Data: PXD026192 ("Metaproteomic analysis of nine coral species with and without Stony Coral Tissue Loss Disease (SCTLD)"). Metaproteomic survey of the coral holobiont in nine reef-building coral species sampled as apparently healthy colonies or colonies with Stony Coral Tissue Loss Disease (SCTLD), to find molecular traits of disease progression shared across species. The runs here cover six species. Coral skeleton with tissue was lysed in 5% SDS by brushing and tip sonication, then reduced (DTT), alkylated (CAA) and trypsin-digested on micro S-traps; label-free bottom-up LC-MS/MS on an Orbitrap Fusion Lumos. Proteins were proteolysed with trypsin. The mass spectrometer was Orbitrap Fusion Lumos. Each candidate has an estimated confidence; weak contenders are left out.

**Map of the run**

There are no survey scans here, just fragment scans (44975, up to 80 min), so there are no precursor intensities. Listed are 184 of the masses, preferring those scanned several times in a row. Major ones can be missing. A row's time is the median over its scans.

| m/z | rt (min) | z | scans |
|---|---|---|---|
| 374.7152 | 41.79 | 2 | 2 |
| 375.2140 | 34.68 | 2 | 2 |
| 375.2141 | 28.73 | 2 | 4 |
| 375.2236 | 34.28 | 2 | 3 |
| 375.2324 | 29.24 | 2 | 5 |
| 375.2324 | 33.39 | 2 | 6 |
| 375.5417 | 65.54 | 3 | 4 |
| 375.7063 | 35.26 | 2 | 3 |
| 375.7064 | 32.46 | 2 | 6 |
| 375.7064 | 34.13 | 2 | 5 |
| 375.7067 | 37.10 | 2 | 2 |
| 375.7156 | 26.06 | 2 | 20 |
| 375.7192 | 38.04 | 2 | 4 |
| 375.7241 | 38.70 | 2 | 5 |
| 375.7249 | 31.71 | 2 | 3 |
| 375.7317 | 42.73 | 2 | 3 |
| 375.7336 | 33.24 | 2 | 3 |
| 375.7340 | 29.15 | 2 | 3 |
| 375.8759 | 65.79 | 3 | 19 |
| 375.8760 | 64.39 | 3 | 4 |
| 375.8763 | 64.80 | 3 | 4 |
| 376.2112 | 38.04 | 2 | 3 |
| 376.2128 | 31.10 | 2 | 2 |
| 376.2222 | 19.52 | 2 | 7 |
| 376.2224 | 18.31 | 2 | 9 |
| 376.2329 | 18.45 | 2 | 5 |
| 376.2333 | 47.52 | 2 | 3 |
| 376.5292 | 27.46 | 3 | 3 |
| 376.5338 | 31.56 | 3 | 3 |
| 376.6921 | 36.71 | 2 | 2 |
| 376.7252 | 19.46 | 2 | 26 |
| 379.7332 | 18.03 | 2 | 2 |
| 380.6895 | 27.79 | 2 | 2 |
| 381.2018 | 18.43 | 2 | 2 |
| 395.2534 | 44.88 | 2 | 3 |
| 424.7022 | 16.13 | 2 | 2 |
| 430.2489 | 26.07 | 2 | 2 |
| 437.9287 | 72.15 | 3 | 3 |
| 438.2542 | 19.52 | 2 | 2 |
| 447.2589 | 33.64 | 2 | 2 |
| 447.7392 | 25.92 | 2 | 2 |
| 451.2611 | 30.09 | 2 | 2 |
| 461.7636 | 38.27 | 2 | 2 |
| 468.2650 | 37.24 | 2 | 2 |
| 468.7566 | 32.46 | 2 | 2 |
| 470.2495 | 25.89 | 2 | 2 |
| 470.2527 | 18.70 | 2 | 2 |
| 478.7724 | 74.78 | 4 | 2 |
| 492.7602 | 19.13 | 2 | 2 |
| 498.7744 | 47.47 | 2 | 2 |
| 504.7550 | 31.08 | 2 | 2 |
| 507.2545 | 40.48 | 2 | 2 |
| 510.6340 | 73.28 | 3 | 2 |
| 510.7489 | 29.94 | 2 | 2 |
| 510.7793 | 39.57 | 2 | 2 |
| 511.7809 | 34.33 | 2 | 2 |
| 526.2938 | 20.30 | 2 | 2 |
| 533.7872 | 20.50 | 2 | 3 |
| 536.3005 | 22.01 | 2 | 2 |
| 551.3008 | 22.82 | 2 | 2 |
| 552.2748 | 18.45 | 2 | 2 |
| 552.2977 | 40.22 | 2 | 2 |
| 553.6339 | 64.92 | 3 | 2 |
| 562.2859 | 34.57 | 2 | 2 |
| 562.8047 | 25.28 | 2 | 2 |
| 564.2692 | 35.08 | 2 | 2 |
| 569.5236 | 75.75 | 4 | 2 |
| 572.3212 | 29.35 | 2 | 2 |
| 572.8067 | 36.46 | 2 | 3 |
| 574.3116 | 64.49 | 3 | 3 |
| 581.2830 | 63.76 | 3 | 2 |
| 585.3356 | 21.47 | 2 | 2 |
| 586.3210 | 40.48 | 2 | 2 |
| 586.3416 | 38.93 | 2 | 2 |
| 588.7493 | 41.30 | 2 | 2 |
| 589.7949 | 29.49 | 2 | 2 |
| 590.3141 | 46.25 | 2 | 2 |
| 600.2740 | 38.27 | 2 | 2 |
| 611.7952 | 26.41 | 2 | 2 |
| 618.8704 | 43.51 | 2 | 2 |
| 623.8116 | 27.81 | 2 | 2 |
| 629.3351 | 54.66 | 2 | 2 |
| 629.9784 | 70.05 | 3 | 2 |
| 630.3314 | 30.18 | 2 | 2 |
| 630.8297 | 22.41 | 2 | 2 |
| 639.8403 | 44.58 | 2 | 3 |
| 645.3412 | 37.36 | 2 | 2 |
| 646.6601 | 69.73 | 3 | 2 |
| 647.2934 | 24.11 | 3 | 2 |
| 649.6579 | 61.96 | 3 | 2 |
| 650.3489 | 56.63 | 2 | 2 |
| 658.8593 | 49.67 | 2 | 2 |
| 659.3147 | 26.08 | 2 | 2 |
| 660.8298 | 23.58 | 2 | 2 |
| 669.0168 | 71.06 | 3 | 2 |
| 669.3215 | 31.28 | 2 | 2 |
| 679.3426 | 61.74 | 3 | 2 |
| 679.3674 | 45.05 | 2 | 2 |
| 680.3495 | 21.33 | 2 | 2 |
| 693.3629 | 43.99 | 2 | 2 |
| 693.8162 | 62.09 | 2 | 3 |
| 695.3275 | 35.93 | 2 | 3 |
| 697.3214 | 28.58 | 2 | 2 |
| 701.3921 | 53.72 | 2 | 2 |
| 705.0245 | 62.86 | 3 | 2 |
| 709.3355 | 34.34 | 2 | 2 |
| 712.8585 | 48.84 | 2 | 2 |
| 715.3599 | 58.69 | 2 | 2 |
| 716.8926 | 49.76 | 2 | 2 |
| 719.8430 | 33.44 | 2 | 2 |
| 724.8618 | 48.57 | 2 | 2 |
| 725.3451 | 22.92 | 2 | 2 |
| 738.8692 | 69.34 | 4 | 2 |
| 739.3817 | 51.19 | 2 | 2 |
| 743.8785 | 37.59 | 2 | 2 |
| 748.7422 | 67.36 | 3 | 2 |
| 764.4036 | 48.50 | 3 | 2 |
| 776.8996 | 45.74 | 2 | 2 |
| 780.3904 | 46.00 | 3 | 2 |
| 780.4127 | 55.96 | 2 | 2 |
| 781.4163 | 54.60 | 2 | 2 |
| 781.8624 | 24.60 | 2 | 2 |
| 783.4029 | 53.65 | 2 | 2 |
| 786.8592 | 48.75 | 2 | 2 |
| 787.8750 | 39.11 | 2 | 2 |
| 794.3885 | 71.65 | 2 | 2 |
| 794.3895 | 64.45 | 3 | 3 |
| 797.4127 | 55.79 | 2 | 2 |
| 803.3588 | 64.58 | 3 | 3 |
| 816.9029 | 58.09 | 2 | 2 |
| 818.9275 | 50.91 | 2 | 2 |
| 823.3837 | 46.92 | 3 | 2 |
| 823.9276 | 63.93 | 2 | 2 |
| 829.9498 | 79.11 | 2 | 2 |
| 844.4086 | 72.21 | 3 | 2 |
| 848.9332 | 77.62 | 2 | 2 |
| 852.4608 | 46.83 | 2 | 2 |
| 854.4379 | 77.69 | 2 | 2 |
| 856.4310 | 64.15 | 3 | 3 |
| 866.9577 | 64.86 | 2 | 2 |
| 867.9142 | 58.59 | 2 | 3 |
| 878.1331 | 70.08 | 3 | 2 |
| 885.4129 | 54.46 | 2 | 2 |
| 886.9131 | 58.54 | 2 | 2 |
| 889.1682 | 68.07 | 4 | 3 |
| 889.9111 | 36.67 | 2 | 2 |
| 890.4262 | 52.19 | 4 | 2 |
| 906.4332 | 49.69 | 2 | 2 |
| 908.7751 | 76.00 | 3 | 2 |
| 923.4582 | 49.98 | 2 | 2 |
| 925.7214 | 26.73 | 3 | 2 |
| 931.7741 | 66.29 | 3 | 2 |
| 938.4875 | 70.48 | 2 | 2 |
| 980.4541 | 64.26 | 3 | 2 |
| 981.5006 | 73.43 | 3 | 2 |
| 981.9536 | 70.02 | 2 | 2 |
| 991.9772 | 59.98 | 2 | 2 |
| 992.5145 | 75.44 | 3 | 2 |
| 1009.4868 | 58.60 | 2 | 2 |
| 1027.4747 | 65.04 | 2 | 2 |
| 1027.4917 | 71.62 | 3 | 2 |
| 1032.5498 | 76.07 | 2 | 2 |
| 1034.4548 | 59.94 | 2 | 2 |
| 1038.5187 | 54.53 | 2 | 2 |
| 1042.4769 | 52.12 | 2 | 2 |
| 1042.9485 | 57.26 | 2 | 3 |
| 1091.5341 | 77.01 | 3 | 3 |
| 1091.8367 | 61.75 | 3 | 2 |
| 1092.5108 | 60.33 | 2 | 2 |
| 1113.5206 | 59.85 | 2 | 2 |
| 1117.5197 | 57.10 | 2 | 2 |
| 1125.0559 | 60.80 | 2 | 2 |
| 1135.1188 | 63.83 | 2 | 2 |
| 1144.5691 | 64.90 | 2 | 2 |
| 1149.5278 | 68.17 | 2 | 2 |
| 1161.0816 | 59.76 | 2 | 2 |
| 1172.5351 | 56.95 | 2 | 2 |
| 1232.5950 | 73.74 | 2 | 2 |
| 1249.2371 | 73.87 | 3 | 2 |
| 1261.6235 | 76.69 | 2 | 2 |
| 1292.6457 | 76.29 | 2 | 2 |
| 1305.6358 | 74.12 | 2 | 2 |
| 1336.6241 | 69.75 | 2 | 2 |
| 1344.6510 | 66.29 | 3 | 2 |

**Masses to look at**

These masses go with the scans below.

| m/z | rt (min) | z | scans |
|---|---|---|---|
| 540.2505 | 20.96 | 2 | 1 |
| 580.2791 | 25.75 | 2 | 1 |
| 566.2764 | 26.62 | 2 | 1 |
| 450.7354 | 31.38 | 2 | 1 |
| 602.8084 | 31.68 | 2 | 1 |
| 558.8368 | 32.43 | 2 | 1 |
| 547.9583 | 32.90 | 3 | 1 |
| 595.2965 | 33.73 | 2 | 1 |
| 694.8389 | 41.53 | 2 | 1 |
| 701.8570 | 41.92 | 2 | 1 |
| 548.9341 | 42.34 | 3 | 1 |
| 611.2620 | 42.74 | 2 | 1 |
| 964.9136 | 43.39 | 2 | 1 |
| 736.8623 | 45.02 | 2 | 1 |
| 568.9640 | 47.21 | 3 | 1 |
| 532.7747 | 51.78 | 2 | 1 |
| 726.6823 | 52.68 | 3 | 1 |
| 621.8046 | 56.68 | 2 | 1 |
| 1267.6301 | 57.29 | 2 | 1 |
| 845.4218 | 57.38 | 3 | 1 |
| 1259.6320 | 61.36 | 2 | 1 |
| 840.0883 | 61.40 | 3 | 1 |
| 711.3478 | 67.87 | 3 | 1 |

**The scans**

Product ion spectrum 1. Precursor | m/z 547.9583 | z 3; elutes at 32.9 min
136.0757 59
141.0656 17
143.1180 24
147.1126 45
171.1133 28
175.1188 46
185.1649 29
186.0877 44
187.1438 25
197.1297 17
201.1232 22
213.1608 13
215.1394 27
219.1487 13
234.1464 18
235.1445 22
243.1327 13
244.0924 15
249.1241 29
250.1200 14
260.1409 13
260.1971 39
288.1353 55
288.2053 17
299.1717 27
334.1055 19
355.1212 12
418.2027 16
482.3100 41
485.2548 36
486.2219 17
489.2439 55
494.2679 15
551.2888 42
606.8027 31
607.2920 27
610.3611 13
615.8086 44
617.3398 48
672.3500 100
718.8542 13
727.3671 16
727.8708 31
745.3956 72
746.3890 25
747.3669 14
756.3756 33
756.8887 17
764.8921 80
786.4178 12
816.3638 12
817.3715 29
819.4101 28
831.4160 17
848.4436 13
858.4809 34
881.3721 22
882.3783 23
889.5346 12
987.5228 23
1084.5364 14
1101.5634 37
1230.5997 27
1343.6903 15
Peptide: LGQLENEIQKANER - 0.99
Fragment annotation: 143.1180 (a(2)+); 171.1133 (b(2)+); 175.1188 (y(1)+); 186.0877 (int. GQ); 215.1394 (int. LE-CO); 243.1327 (int. LE); 244.0924 (int. EN); 299.1717 (b(3)+); 418.2027 (y(3)+); 485.2548 (y(8)-H2O++); 486.2219 (int. LENE); 489.2439 (y(4)+); 494.2679 (y(8)++); 551.2888 (y(9)++); 606.8027 (y(10)-H2O++); 607.2920 (y(10)-NH3++); 615.8086 (y(10)++); 617.3398 (y(5)+); 672.3500 (y(11)++); 727.3671 (y(12)-H2O++); 727.8708 (y(12)-NH3++); 745.3956 (y(6)+); 756.3756 (y(13)-NH3++); 764.8921 (y(13)++); 858.4809 (y(7)+); 987.5228 (y(8)+); 1084.5364 (y(9)-NH3+); 1101.5634 (y(9)+); 1230.5997 (y(10)+); 1343.6903 (y(11)+)

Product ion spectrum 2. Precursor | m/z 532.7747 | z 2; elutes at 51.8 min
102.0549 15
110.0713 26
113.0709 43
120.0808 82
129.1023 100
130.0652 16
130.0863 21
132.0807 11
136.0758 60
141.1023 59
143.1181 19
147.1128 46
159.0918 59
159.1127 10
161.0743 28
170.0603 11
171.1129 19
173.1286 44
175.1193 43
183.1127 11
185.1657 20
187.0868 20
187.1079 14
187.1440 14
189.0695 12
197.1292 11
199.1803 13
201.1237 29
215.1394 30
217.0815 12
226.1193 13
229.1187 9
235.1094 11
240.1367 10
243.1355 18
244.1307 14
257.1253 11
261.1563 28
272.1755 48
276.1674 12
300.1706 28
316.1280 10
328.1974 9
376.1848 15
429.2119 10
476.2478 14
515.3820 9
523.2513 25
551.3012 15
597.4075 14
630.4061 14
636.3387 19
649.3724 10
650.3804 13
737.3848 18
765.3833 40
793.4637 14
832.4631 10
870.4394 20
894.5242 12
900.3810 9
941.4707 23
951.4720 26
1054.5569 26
Peptide: LWEIFDNK - 0.99
Fragment annotation: 102.0549 (Imm-E); 120.0808 (Imm-F); 129.1023 (y(1)-H2O+); 130.0863 (y(1)-NH3+); 147.1128 (y(1)+); 159.0918 (Imm-W); 244.1307 (y(2)-NH3+); 261.1563 (y(2)+); 272.1755 (a(2)+); 300.1706 (b(2)+); 376.1848 (y(3)+); 429.2119 (b(3)+); 523.2513 (y(4)+); 636.3387 (y(5)+); 765.3833 (y(6)+); 951.4720 (y(7)+)

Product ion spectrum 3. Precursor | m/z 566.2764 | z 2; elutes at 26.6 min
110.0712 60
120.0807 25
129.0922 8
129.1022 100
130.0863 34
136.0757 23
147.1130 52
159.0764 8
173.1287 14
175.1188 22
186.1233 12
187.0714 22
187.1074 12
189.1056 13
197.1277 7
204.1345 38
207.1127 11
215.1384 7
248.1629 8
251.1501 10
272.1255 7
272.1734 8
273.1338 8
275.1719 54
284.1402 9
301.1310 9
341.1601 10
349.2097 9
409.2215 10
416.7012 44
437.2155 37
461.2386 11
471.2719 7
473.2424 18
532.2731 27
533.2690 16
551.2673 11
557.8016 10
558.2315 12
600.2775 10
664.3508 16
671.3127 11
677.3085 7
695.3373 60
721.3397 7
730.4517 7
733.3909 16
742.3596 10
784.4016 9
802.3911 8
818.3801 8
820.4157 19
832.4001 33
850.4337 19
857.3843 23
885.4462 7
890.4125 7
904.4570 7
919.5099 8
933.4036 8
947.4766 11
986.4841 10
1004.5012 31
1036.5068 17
Peptide: N[Deamidated]ALHYAADAGK - 0.98
Fragment annotation: 110.0712 (Imm-H); 129.1022 (y(1)-H2O+); 130.0863 (y(1)-NH3+); 136.0757 (Imm-Y); 147.1130 (y(1)+); 159.0764 (a(2)+); 186.1233 (y(2)-H2O+); 187.0714 (b(2)+); 187.1074 (y(2)-NH3+); 204.1345 (y(2)+); 251.1501 (int. LH); 273.1338 (int. HY-CO); 275.1719 (y(3)+); 301.1310 (int. HY); 409.2215 (a(4)+); 416.7012 (y(8)++); 437.2155 (b(4)+); 461.2386 (y(5)+); 473.2424 (y(9)++); 532.2731 (y(6)+); 600.2775 (b(5)+); 671.3127 (b(6)+); 695.3373 (y(7)+); 742.3596 (b(7)+); 832.4001 (y(8)+); 857.3843 (b(8)+)

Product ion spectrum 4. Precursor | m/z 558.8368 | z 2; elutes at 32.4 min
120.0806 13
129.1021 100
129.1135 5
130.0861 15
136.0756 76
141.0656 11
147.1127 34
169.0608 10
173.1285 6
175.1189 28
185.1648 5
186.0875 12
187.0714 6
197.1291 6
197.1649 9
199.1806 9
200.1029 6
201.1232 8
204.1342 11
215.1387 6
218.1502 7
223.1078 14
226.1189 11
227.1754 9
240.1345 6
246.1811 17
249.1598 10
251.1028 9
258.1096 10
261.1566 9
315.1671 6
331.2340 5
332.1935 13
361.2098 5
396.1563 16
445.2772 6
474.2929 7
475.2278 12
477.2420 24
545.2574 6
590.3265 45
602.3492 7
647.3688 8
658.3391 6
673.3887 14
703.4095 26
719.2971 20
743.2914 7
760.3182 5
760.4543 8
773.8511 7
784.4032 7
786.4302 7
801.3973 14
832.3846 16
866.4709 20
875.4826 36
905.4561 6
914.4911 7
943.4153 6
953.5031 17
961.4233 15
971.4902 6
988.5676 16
Peptide: KIDLSTQLAK - 0.99
Fragment annotation: 129.1021 (y(1)-H2O+); 130.0861 (y(1)-NH3+); 147.1127 (y(1)+); 201.1232 (y(2)-NH3+); 218.1502 (y(2)+); 331.2340 (y(3)+); 647.3688 (y(6)+); 760.4543 (y(7)+); 786.4302 (b(7)+); 875.4826 (y(8)+); 988.5676 (y(9)+)

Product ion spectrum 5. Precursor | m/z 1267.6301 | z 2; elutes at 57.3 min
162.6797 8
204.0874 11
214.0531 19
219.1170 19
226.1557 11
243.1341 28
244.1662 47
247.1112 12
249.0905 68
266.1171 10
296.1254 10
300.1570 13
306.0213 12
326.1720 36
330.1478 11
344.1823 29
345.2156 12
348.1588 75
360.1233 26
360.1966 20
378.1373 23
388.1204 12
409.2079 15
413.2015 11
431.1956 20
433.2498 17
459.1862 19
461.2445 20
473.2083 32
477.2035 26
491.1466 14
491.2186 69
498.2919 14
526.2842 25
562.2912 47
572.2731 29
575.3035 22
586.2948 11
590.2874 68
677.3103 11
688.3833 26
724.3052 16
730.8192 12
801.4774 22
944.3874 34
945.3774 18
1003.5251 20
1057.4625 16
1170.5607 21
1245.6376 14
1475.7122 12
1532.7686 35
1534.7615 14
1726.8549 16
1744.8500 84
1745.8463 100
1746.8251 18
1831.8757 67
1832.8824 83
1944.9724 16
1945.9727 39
Peptide: LETM[Oxidation]VISPDGTELESEIIETSPK - 0.90
Fragment annotation: 226.1557 (y(2)-H2O+); 243.1341 (b(2)+); 244.1662 (y(2)+); 326.1720 (b(3)-H2O+); 330.1478 (int. TM[Oxidation]V-H2O); 344.1823 (b(3)+); 348.1588 (int. TM[Oxidation]V); 360.1966 (int. M[Oxidation]VI); 413.2015 (int. ISPD); 461.2445 (int. TM[Oxidation]VI); 473.2083 (b(4)-H2O+); 477.2035 (int. ETM[Oxidation]V); 491.2186 (b(4)+); 526.2842 (b(5)-CH4SO+); 562.2912 (a(5)+); 572.2731 (b(5)-H2O+); 590.2874 (b(5)+); 1003.5251 (y(9)+); 1532.7686 (y(14)+); 1726.8549 (y(16)-H2O+); 1744.8500 (y(16)+); 1745.8463 (y(16)+ isotope); 1831.8757 (y(17)+); 1832.8824 (y(17)+ isotope); 1944.9724 (y(18)+)

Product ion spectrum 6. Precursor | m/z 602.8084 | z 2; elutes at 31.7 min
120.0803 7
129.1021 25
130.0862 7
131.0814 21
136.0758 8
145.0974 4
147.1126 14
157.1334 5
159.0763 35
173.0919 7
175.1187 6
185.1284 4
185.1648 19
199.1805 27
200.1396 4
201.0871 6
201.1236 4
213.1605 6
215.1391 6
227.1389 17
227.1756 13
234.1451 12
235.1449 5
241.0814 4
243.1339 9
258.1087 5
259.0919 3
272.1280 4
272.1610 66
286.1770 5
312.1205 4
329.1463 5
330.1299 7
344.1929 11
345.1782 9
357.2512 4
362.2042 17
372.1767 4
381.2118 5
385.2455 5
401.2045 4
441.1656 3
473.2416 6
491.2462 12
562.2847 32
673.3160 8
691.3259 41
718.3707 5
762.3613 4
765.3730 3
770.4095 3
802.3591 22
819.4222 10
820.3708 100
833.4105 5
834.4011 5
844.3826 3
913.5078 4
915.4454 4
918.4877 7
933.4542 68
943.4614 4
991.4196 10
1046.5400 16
Peptide: none found

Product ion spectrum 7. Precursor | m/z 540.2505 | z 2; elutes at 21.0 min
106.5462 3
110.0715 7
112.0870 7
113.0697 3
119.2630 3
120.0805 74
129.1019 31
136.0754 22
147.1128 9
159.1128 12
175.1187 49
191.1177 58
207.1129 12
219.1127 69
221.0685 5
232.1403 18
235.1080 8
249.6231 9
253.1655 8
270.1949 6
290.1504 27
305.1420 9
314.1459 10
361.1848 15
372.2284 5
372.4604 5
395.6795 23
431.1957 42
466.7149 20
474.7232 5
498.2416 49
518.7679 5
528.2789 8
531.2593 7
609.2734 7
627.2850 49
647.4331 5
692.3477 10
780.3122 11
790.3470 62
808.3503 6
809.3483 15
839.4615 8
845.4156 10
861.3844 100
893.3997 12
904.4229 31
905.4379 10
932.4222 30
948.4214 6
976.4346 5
Peptide: FAAYEHEGR - 0.99
Fragment annotation: 110.0715 (Imm-H); 112.0870 (Imm-R-NH3); 120.0805 (Imm-F); 136.0754 (Imm-Y); 175.1187 (y(1)+); 191.1177 (a(2)+); 207.1129 (int. AY-CO); 219.1127 (b(2)+); 232.1403 (y(2)+); 235.1080 (int. AY); 249.6231 (y(4)++); 290.1504 (b(3)+); 305.1420 (y(5)-H2O++); 314.1459 (y(5)++); 361.1848 (y(3)+); 395.6795 (y(6)++); 431.1957 (y(7)++); 466.7149 (y(8)++); 498.2416 (y(4)+); 609.2734 (y(5)-H2O+); 627.2850 (y(5)+); 790.3470 (y(6)+); 861.3844 (y(7)+); 932.4222 (y(8)+)

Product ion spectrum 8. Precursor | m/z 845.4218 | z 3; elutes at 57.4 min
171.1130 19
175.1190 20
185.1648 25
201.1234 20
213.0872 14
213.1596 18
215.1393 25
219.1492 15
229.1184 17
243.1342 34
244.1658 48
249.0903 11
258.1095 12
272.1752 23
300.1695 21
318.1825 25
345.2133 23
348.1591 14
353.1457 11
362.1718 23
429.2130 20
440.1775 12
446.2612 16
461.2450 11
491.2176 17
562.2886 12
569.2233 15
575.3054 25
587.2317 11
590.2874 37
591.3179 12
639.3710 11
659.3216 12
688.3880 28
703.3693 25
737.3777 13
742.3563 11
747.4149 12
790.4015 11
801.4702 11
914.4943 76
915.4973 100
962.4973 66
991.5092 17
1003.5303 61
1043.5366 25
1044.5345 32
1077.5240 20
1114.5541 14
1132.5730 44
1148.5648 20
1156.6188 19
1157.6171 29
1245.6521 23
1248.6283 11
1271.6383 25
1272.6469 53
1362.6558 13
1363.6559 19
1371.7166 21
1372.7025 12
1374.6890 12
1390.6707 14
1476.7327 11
The same neutral mass as scan 5, in a different charge state and at about the same time. The peaks in common include that scan's b(2)+, b(4)+, b(5)+, y(2)+ and y(9)+.
Peptide: LETM[Oxidation]VISPDGTELESEIIETSPK - 0.90
Fragment annotation: 215.1393 (a(2)+); 243.1342 (b(2)+); 244.1658 (y(2)+); 348.1591 (int. TM[Oxidation]V); 461.2450 (int. TM[Oxidation]VI); 491.2176 (b(4)+); 562.2886 (a(5)+); 590.2874 (b(5)+); 639.3710 (b(6)-CH4SO+); 703.3693 (b(6)+); 790.4015 (b(7)+); 1003.5303 (y(9)+); 1114.5541 (y(10)-H2O+); 1132.5730 (y(10)+); 1245.6521 (y(11)+); 1374.6890 (y(12)+)

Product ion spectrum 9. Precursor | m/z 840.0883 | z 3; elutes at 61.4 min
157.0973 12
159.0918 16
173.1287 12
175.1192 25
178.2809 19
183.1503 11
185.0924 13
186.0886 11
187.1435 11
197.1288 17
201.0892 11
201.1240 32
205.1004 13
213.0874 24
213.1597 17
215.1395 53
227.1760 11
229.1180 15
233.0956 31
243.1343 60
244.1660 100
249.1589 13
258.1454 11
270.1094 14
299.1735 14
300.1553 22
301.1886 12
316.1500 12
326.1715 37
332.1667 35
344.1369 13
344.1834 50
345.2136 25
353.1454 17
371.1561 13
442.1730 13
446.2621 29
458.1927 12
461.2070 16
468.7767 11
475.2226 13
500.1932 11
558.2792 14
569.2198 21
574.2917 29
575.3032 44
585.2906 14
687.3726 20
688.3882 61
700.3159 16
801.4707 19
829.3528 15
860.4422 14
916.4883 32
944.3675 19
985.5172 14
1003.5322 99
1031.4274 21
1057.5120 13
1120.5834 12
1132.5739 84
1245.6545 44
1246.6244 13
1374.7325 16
Against scan 8, this peptide measures about 16.00 Da lighter. Shared peaks include that scan's b(2)+, y(2)+, y(9)+, y(10)+ and y(11)+. Moved by the same mass: scan 8's b(4)+ to 475.2226, b(5)+ to 574.2917, b(6)+ to 687.3726.
Peptide: LETMVISPDGTELESEIIETSPK - 0.90
Fragment annotation: 157.0973 (y(3)-H2O++); 173.1287 (int. IS-CO); 185.0924 (int. SP); 201.1240 (int. IS); 205.1004 (int. TM-CO); 213.0874 (int. PD); 213.1597 (int. VI); 215.1395 (a(2)+); 227.1760 (int. II); 233.0956 (int. TM); 243.1343 (b(2)+); 244.1660 (y(2)+); 270.1094 (int. PDG); 326.1715 (b(3)-H2O+); 332.1667 (int. TMV); 344.1834 (b(3)+); 371.1561 (int. PDGT); 461.2070 (int. ETMV); 475.2226 (b(4)+); 558.2792 (y(10)-NH3++); 574.2917 (b(5)+); 687.3726 (b(6)+); 985.5172 (y(9)-H2O+); 1003.5322 (y(9)+); 1132.5739 (y(10)+); 1245.6545 (y(11)+)

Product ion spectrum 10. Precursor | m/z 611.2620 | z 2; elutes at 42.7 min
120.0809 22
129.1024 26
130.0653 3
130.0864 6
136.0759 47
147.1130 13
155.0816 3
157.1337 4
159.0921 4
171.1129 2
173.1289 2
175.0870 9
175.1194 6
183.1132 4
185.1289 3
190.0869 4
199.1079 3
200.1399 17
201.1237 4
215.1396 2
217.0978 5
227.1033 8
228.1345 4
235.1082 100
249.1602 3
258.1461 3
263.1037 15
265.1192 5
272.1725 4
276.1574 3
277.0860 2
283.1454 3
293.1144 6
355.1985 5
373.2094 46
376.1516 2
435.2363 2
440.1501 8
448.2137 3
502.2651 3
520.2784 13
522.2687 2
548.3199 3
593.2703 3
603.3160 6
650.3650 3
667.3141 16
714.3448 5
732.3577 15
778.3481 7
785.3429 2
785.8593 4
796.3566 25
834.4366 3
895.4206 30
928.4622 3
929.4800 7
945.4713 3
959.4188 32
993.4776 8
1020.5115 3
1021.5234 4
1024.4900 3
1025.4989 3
Peptide: DFYEM[Oxidation]FPEK - 0.99
Fragment annotation: 120.0809 (Imm-F); 129.1024 (y(1)-H2O+); 130.0864 (y(1)-NH3+); 136.0759 (Imm-Y); 147.1130 (y(1)+); 199.1079 (int. PE-CO); 227.1033 (int. PE); 235.1082 (a(2)+); 258.1461 (y(2)-H2O+); 263.1037 (b(2)+); 265.1192 (int. YE-CO); 276.1574 (y(2)+); 277.0860 (int. EM[Oxidation]); 293.1144 (int. YE); 355.1985 (y(3)-H2O+); 373.2094 (y(3)+); 440.1501 (int. YEM[Oxidation]); 502.2651 (y(4)-H2O+); 520.2784 (y(4)+); 603.3160 (y(5)-CH4SO+); 667.3141 (y(5)+); 732.3577 (y(6)-CH4SO+); 778.3481 (y(6)-H2O+); 796.3566 (y(6)+); 895.4206 (y(7)-CH4SO+); 959.4188 (y(7)+)

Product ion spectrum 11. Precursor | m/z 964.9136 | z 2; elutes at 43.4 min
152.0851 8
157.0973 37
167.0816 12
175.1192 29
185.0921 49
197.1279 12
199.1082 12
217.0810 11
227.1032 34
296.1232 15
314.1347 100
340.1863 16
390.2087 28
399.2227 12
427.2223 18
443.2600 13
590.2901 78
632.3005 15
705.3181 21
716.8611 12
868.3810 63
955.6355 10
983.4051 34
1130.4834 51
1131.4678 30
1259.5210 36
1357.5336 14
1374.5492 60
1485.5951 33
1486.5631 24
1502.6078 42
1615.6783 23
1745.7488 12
Peptide: SPELQDEFN[Deamidated]YN[Deamidated]AESQR - 0.99
Fragment annotation: 157.0973 (a(2)+); 167.0816 (b(2)-H2O+); 175.1192 (y(1)+); 185.0921 (b(2)+); 199.1082 (int. PE-CO); 217.0810 (int. ES); 227.1032 (int. PE); 296.1232 (b(3)-H2O+); 314.1347 (b(3)+); 340.1863 (int. PEL); 390.2087 (y(3)+); 399.2227 (a(4)+); 427.2223 (b(4)+); 590.2901 (y(5)+); 705.3181 (y(6)+); 868.3810 (y(7)+); 983.4051 (y(8)+); 1130.4834 (y(9)+); 1259.5210 (y(10)+); 1357.5336 (y(11)-NH3+); 1374.5492 (y(11)+); 1502.6078 (y(12)+); 1615.6783 (y(13)+)

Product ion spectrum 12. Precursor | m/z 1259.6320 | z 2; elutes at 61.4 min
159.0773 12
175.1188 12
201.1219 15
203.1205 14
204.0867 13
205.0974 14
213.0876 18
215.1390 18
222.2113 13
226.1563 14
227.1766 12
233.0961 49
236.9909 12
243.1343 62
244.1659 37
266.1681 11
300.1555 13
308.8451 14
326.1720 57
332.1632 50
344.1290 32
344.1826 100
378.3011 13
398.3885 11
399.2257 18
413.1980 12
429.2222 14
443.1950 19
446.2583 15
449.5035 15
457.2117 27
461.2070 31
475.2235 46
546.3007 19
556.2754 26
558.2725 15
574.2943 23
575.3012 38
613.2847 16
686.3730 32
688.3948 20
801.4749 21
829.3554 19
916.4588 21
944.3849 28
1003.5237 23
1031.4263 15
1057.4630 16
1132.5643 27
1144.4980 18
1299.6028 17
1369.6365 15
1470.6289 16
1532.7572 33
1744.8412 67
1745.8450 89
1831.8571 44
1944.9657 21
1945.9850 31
The same neutral mass as scan 9, in a different charge state and at about the same time. Shared peaks include that scan's b(2)+, b(3)+, b(4)+, b(5)+, y(2)+, y(9)+ and y(10)+.
Peptide: LETMVISPDGTELESEIIETSPK - 0.90
Fragment annotation: 159.0773 (int. GT); 201.1219 (int. IS); 213.0876 (int. PD); 215.1390 (a(2)+); 226.1563 (y(2)-H2O+); 227.1766 (int. II); 233.0961 (int. TM); 243.1343 (b(2)+); 244.1659 (y(2)+); 326.1720 (b(3)-H2O+); 332.1632 (int. TMV); 344.1826 (b(3)+); 457.2117 (b(4)-H2O+); 461.2070 (int. ETMV); 475.2235 (b(4)+); 556.2754 (b(5)-H2O+); 574.2943 (b(5)+); 613.2847 (int. PDGTEL); 916.4588 (y(17)++); 1003.5237 (y(9)+); 1132.5643 (y(10)+); 1532.7572 (y(14)+); 1744.8412 (y(16)+); 1745.8450 (y(16)+ isotope); 1831.8571 (y(17)+); 1944.9657 (y(18)+); 1945.9850 (y(18)+ isotope)

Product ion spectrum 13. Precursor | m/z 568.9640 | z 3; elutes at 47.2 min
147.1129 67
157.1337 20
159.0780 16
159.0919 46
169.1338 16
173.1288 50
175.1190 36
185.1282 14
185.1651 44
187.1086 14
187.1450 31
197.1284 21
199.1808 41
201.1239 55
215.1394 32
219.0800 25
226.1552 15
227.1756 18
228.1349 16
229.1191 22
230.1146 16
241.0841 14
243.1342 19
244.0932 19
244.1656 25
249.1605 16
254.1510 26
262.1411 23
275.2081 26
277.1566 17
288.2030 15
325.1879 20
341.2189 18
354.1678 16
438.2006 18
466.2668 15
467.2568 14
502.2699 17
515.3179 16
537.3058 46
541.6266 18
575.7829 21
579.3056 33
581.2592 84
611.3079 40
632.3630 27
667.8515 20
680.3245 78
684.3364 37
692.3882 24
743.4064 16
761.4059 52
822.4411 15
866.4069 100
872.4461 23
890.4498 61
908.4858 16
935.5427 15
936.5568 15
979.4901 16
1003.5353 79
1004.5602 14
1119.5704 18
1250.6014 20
Peptide: QELIAM[Oxidation]LEEDELKK - 0.99
Fragment annotation: 147.1129 (y(1)+); 230.1146 (a(2)+); 241.0841 (b(2)-NH3+); 275.2081 (y(2)+); 354.1678 (b(3)-NH3+); 466.2668 (b(4)-H2O+); 467.2568 (b(4)-NH3+); 502.2699 (y(8)++); 537.3058 (b(5)-H2O+); 575.7829 (y(9)++); 579.3056 (y(10)-CH4SO++); 611.3079 (y(10)++); 632.3630 (y(5)+); 667.8515 (y(11)++); 684.3364 (b(6)-H2O+); 761.4059 (y(6)+); 872.4461 (y(7)-H2O+); 890.4498 (y(7)+); 1003.5353 (y(8)+)

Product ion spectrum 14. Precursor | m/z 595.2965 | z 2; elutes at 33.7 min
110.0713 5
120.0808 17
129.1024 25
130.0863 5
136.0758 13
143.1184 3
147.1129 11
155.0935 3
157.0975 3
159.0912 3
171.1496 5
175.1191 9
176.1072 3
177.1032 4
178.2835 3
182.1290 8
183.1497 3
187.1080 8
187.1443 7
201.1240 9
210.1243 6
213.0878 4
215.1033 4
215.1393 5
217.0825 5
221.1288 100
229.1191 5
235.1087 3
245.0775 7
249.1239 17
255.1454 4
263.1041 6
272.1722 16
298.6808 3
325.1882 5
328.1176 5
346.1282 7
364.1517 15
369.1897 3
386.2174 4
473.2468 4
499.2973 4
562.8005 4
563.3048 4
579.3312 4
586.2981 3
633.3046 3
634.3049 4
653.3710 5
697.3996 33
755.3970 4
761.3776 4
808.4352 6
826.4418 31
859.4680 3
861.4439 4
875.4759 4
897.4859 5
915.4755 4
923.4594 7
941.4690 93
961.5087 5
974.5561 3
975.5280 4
Peptide: TFN[Deamidated]ETPINPR - 0.99
Fragment annotation: 120.0808 (Imm-F); 175.1191 (y(1)+); 217.0825 (int. N[Deamidated]E-CO); 221.1288 (a(2)+); 235.1087 (int. FN[Deamidated]-CO); 245.0775 (int. N[Deamidated]E); 249.1239 (b(2)+); 255.1454 (y(2)-NH3+); 263.1041 (int. FN[Deamidated]); 272.1722 (y(2)+); 298.6808 (y(5)++); 325.1882 (int. PIN); 364.1517 (b(3)+); 369.1897 (y(3)-NH3+); 386.2174 (y(3)+); 499.2973 (y(4)+); 579.3312 (y(5)-NH3+); 697.3996 (y(6)+); 808.4352 (y(7)-H2O+); 826.4418 (y(7)+); 923.4594 (y(8)-H2O+); 941.4690 (y(8)+)

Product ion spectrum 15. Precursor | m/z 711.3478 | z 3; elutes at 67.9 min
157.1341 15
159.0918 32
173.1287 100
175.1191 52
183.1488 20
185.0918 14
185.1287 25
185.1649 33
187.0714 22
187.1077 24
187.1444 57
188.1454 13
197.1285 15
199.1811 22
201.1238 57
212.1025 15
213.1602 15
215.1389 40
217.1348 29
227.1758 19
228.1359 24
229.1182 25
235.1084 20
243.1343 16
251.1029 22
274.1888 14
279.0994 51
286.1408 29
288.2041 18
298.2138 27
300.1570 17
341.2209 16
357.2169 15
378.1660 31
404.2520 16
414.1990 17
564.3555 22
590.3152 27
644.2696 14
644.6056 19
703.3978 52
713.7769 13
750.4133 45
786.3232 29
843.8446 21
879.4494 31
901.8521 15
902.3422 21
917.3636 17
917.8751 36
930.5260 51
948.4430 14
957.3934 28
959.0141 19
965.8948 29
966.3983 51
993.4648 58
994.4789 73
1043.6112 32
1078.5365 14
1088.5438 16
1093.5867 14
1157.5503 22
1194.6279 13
Peptide: VADVIEEAFYDEGEYIIR at M+1 - 0.90
Fragment annotation: 175.1191 (y(1)+); 286.1408 (b(3)+); 288.2041 (y(2)+); 564.3555 (y(4)+); 750.4133 (y(6)+); 879.4494 (y(7)+); 994.4789 (y(8)+); 1157.5503 (y(9)+)

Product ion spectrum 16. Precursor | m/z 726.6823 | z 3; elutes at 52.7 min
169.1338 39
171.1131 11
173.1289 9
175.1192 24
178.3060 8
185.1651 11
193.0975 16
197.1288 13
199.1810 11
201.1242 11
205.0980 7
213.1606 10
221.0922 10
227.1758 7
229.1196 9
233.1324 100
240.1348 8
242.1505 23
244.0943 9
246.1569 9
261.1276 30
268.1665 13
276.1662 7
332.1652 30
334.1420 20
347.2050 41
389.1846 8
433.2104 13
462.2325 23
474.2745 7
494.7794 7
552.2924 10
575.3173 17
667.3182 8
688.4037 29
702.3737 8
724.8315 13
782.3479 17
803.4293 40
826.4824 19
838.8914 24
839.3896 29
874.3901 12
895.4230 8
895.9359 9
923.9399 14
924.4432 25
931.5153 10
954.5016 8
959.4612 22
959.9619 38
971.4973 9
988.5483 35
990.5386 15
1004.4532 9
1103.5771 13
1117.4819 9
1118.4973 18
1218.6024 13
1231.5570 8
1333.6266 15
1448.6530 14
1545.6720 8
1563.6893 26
Peptide: M[Oxidation]IAGLLDDDDDGKN[Deamidated]LLDATR - 0.99
Fragment annotation: 171.1131 (int. GL); 175.1192 (y(1)+); 197.1288 (b(2)-CH4SO+); 199.1810 (int. LL-CO); 201.1242 (int. LD-CO); 227.1758 (int. LL); 229.1196 (int. LD); 233.1324 (a(2)+); 242.1505 (int. IAG); 261.1276 (b(2)+); 268.1665 (b(3)-CH4SO+); 276.1662 (y(2)+); 332.1652 (b(3)+); 347.2050 (y(3)+); 389.1846 (b(4)+); 462.2325 (y(4)+); 494.7794 (y(9)++); 552.2924 (y(10)++); 575.3173 (y(5)+); 667.3182 (y(12)++); 688.4037 (y(6)+); 724.8315 (y(13)++); 782.3479 (y(14)++); 803.4293 (y(7)+); 838.8914 (y(15)++); 839.3896 (y(15)++ isotope); 895.4230 (y(16)++); 923.9399 (y(17)++); 924.4432 (y(17)++ isotope); 931.5153 (y(8)+); 959.4612 (y(18)++); 959.9619 (y(18)++ isotope); 988.5483 (y(9)+); 1103.5771 (y(10)+); 1218.6024 (y(11)+); 1333.6266 (y(12)+); 1448.6530 (y(13)+); 1545.6720 (y(14)-H2O+); 1563.6893 (y(14)+)

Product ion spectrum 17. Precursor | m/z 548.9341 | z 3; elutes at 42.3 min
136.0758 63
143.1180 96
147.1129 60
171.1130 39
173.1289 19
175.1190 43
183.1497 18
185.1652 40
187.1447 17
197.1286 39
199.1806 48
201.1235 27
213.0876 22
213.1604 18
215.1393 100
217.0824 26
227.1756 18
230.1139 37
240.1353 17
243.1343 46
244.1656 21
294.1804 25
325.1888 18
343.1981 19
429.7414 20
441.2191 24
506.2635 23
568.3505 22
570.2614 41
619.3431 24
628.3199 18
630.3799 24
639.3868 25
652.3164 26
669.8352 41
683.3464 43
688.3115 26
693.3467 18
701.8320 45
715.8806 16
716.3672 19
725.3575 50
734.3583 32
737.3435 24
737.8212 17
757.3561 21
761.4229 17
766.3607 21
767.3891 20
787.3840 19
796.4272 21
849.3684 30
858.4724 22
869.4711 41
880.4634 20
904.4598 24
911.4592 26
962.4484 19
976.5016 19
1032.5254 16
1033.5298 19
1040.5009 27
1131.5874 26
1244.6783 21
Peptide: LEM[Oxidation]SKEDLLEM[Oxidation]FK - 0.99
Fragment annotation: 147.1129 (y(1)+); 215.1393 (a(2)+); 243.1343 (b(2)+); 294.1804 (y(2)+); 441.2191 (y(3)+); 506.2635 (y(4)-CH4SO+); 570.2614 (y(4)+); 619.3431 (y(5)-CH4SO+); 628.3199 (y(10)++); 669.8352 (y(11)-CH4SO++); 683.3464 (y(5)+); 701.8320 (y(11)++); 734.3583 (y(12)-CH4SO++); 757.3561 (y(12)-H2O++); 766.3607 (y(12)++); 796.4272 (y(6)+); 849.3684 (b(7)+); 911.4592 (y(7)+); 962.4484 (b(8)+); 976.5016 (y(8)-CH4SO+); 1040.5009 (y(8)+)

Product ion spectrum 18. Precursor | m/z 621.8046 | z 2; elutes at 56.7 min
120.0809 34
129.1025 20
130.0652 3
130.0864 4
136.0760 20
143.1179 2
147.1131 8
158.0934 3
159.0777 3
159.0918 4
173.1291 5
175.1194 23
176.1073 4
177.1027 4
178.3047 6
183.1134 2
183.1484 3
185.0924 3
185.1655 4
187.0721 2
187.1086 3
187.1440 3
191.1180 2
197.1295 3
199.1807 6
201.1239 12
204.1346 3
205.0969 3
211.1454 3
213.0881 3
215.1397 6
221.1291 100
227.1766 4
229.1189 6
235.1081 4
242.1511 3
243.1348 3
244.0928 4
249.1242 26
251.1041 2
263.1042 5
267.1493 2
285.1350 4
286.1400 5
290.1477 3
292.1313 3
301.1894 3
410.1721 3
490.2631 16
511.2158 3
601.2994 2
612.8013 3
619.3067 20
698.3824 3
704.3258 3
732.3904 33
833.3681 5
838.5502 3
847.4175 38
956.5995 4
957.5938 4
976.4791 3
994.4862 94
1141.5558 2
Peptide: TFFDLESLN[Deamidated]R - 0.99
Fragment annotation: 120.0809 (Imm-F); 158.0934 (y(1)-NH3+); 173.1291 (int. SL-CO); 175.1194 (y(1)+); 183.1134 (int. SL-H2O); 201.1239 (int. SL); 215.1397 (int. LE-CO); 221.1291 (a(2)+); 229.1189 (int. DL); 235.1081 (int. FD-CO); 243.1348 (int. LE); 249.1242 (b(2)+); 263.1042 (int. FD); 290.1477 (y(2)+); 410.1721 (int. FFD); 490.2631 (y(4)+); 511.2158 (b(4)+); 601.2994 (y(5)-H2O+); 612.8013 (precursor-H2O++); 619.3067 (y(5)+); 732.3904 (y(6)+); 847.4175 (y(7)+); 976.4791 (y(8)-H2O+); 994.4862 (y(8)+); 1141.5558 (y(9)+)

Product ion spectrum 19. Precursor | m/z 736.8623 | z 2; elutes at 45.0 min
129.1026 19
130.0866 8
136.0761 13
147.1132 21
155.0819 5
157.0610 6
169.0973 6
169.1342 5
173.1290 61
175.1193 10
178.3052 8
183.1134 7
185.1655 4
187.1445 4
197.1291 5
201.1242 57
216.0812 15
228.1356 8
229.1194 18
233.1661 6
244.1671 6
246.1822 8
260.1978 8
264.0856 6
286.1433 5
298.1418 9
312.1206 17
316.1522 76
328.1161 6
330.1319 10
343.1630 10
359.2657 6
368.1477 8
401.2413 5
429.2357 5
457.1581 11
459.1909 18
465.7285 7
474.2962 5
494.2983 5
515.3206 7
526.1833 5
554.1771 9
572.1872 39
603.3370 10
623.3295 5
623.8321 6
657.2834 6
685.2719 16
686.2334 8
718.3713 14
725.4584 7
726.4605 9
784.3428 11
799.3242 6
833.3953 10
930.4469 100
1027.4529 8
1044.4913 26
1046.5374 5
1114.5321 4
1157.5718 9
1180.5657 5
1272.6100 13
Peptide: SLN[Deamidated]LNPDDEDIVK - 0.99
Fragment annotation: 129.1026 (y(1)-H2O+); 130.0866 (y(1)-NH3+); 147.1132 (y(1)+); 173.1290 (a(2)+); 183.1134 (b(2)-H2O+); 201.1242 (b(2)+); 228.1356 (int. LN); 229.1194 (int. LN[Deamidated]); 246.1822 (y(2)+); 298.1418 (b(3)-H2O+); 316.1522 (b(3)+); 328.1161 (int. PDD); 343.1630 (int. N[Deamidated]LN); 359.2657 (y(3)+); 401.2413 (a(4)+); 429.2357 (b(4)+); 457.1581 (int. PDDE); 465.7285 (y(8)++); 474.2962 (y(4)+); 572.1872 (int. PDDED); 603.3370 (y(5)+); 685.2719 (int. PDDEDI); 718.3713 (y(6)+); 833.3953 (y(7)+); 930.4469 (y(8)+); 1027.4529 (y(9)-NH3+); 1044.4913 (y(9)+); 1157.5718 (y(10)+); 1272.6100 (y(11)+)

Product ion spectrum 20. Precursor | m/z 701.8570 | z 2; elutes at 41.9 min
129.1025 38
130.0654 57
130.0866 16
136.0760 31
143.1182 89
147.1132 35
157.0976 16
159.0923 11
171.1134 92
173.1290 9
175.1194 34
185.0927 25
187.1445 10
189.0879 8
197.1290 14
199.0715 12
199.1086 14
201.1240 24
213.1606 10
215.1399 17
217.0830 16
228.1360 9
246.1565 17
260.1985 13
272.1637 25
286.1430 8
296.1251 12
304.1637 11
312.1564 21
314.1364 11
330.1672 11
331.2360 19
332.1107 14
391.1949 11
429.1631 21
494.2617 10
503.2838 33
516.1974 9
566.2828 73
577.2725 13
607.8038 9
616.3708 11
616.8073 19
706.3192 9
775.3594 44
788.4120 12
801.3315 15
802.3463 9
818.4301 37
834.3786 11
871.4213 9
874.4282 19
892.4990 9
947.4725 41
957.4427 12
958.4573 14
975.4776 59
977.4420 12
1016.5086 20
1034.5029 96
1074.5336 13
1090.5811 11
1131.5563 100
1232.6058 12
Peptide: GITPSEDSIGDALK - 0.99
Fragment annotation: 129.1025 (y(1)-H2O+); 130.0866 (y(1)-NH3+); 143.1182 (a(2)+); 147.1132 (y(1)+); 157.0976 (int. PS-CO); 171.1134 (b(2)+); 173.1290 (int. SI-CO); 185.0927 (int. PS); 187.1445 (int. IT-CO); 189.0879 (int. SE-CO); 197.1290 (int. IT-H2O); 199.0715 (int. SE-H2O); 199.1086 (int. TP); 201.1240 (int. SI); 215.1399 (int. IT); 217.0830 (int. SE); 260.1985 (y(2)+); 272.1637 (b(3)+); 286.1430 (int. TPS); 296.1251 (int. PSE-H2O); 314.1364 (int. PSE); 331.2360 (y(3)+); 332.1107 (int. SED); 429.1631 (int. PSED); 503.2838 (y(5)+); 516.1974 (int. PSEDS); 566.2828 (y(11)++); 607.8038 (y(12)-H2O++); 616.3708 (y(6)+); 616.8073 (y(12)++); 818.4301 (y(8)+); 947.4725 (y(9)+); 1034.5029 (y(10)+); 1131.5563 (y(11)+); 1232.6058 (y(12)+)

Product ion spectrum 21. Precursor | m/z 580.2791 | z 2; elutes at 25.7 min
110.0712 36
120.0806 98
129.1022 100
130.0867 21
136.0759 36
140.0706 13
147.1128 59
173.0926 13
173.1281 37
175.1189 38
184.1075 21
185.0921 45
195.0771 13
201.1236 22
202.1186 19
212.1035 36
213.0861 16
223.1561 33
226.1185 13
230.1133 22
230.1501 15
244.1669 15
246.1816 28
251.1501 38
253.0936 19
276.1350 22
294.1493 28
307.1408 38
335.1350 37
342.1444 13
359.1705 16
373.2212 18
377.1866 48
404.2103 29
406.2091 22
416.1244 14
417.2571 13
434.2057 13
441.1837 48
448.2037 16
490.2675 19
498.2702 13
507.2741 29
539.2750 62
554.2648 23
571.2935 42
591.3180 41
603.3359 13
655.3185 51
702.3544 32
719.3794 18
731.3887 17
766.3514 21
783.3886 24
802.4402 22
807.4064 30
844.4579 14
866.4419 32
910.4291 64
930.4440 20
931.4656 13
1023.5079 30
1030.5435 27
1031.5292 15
Peptide: QTFQTIM[Oxidation]M[Oxidation]K - 0.99
Fragment annotation: 120.0806 (Imm-F); 129.1022 (y(1)-H2O+); 130.0867 (y(1)-NH3+); 147.1128 (y(1)+); 202.1186 (a(2)+); 212.1035 (b(2)-H2O+); 213.0861 (b(2)-NH3+); 230.1133 (b(2)+); 230.1501 (y(2)-CH4SO+); 294.1493 (y(2)+); 359.1705 (b(3)-H2O+); 377.1866 (b(3)+); 441.1837 (y(3)+); 490.2675 (y(4)-CH4SO+); 554.2648 (y(4)+); 591.3180 (y(5)-CH4SO+); 655.3185 (y(5)+); 702.3544 (b(6)-NH3+); 719.3794 (b(6)+); 766.3514 (y(6)-NH3+); 783.3886 (y(6)+); 866.4419 (y(7)-CH4SO+); 930.4440 (y(7)+)

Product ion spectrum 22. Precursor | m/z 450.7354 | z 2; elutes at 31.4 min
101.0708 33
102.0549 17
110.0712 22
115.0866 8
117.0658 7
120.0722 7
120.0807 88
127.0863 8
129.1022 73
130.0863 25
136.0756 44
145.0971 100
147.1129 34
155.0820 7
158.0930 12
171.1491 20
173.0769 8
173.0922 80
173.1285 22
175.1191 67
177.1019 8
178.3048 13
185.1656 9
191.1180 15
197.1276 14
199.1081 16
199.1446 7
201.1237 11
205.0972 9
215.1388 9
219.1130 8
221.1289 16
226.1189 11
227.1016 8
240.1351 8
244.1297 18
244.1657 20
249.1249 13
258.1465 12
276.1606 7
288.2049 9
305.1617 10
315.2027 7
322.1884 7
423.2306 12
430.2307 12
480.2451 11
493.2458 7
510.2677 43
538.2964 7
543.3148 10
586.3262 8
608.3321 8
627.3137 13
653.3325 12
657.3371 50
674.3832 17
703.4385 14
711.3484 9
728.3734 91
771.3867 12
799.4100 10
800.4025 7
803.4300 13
Peptide: TAAFSTFR - 0.99
Fragment annotation: 120.0807 (Imm-F); 145.0971 (a(2)+); 155.0820 (b(2)-H2O+); 158.0930 (y(1)-NH3+); 173.0922 (b(2)+); 175.1191 (y(1)+); 191.1180 (int. AF-CO); 219.1130 (int. AF); 221.1289 (int. TF-CO); 226.1189 (b(3)-H2O+); 244.1297 (b(3)+); 249.1249 (int. TF); 305.1617 (y(2)-NH3+); 322.1884 (y(2)+); 493.2458 (y(4)-NH3+); 510.2677 (y(4)+); 657.3371 (y(5)+); 711.3484 (y(6)-NH3+); 728.3734 (y(6)+); 799.4100 (y(7)+)

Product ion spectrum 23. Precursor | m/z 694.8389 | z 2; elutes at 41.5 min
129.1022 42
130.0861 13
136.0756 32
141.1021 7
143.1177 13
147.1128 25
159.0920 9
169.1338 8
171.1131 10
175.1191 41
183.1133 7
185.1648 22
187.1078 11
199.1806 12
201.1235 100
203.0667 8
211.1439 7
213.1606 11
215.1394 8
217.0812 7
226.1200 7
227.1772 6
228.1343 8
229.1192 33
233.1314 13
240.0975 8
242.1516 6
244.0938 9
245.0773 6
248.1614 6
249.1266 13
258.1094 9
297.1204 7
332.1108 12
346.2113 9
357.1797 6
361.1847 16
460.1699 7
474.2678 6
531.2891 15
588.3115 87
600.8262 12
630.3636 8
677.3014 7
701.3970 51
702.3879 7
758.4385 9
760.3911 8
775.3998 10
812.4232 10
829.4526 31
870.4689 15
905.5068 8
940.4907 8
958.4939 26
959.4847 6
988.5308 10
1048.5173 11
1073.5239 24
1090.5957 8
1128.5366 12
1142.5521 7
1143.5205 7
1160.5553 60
Peptide: N[Deamidated]ISDEQLGGIADR - 0.90
Fragment annotation: 143.1177 (int. LG-CO); 171.1131 (int. LG); 175.1191 (y(1)+); 201.1235 (a(2)+); 203.0667 (int. SD); 217.0812 (int. DE-CO); 228.1343 (int. LGG); 229.1192 (b(2)+); 240.0975 (int. EQ-H2O); 242.1516 (int. QL); 245.0773 (int. DE); 258.1094 (int. EQ); 332.1108 (int. SDE); 357.1797 (int. GIAD); 361.1847 (y(3)+); 460.1699 (int. SDEQ); 474.2678 (y(4)+); 531.2891 (y(5)+); 588.3115 (y(6)+); 701.3970 (y(7)+); 812.4232 (y(8)-NH3+); 829.4526 (y(8)+); 940.4907 (y(9)-H2O+); 958.4939 (y(9)+); 1073.5239 (y(10)+); 1142.5521 (y(11)-H2O+); 1143.5205 (y(11)-NH3+); 1160.5553 (y(11)+)

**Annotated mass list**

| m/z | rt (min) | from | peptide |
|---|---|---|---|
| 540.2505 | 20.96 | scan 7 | FAAYEHEGR |
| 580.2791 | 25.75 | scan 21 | QTFQTIM[Oxidation]M[Oxidation]K |
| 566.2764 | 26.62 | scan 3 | N[Deamidated]ALHYAADAGK |
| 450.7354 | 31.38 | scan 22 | TAAFSTFR |
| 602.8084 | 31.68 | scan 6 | unknown |
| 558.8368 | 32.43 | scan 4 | KIDLSTQLAK |
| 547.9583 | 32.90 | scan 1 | LGQLENEIQKANER |
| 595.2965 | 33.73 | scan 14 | TFN[Deamidated]ETPINPR |
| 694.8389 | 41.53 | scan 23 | N[Deamidated]ISDEQLGGIADR |
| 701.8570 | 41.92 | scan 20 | GITPSEDSIGDALK |
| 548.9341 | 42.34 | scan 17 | LEM[Oxidation]SKEDLLEM[Oxidation]FK |
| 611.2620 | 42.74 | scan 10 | DFYEM[Oxidation]FPEK |
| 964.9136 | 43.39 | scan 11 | SPELQDEFN[Deamidated]YN[Deamidated]AESQR |
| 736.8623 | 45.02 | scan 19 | SLN[Deamidated]LNPDDEDIVK |
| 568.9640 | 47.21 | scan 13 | QELIAM[Oxidation]LEEDELKK |
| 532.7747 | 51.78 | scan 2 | LWEIFDNK |
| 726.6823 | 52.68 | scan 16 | M[Oxidation]IAGLLDDDDDGKN[Deamidated]LLDATR |
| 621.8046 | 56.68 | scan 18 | TFFDLESLN[Deamidated]R |
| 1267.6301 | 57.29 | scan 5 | LETM[Oxidation]VISPDGTELESEIIETSPK |
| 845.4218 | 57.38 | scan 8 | LETM[Oxidation]VISPDGTELESEIIETSPK |
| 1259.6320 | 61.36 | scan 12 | LETMVISPDGTELESEIIETSPK |
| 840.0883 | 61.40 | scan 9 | LETMVISPDGTELESEIIETSPK |
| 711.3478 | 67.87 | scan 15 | VADVIEEAFYDEGEYIIR at M+1 |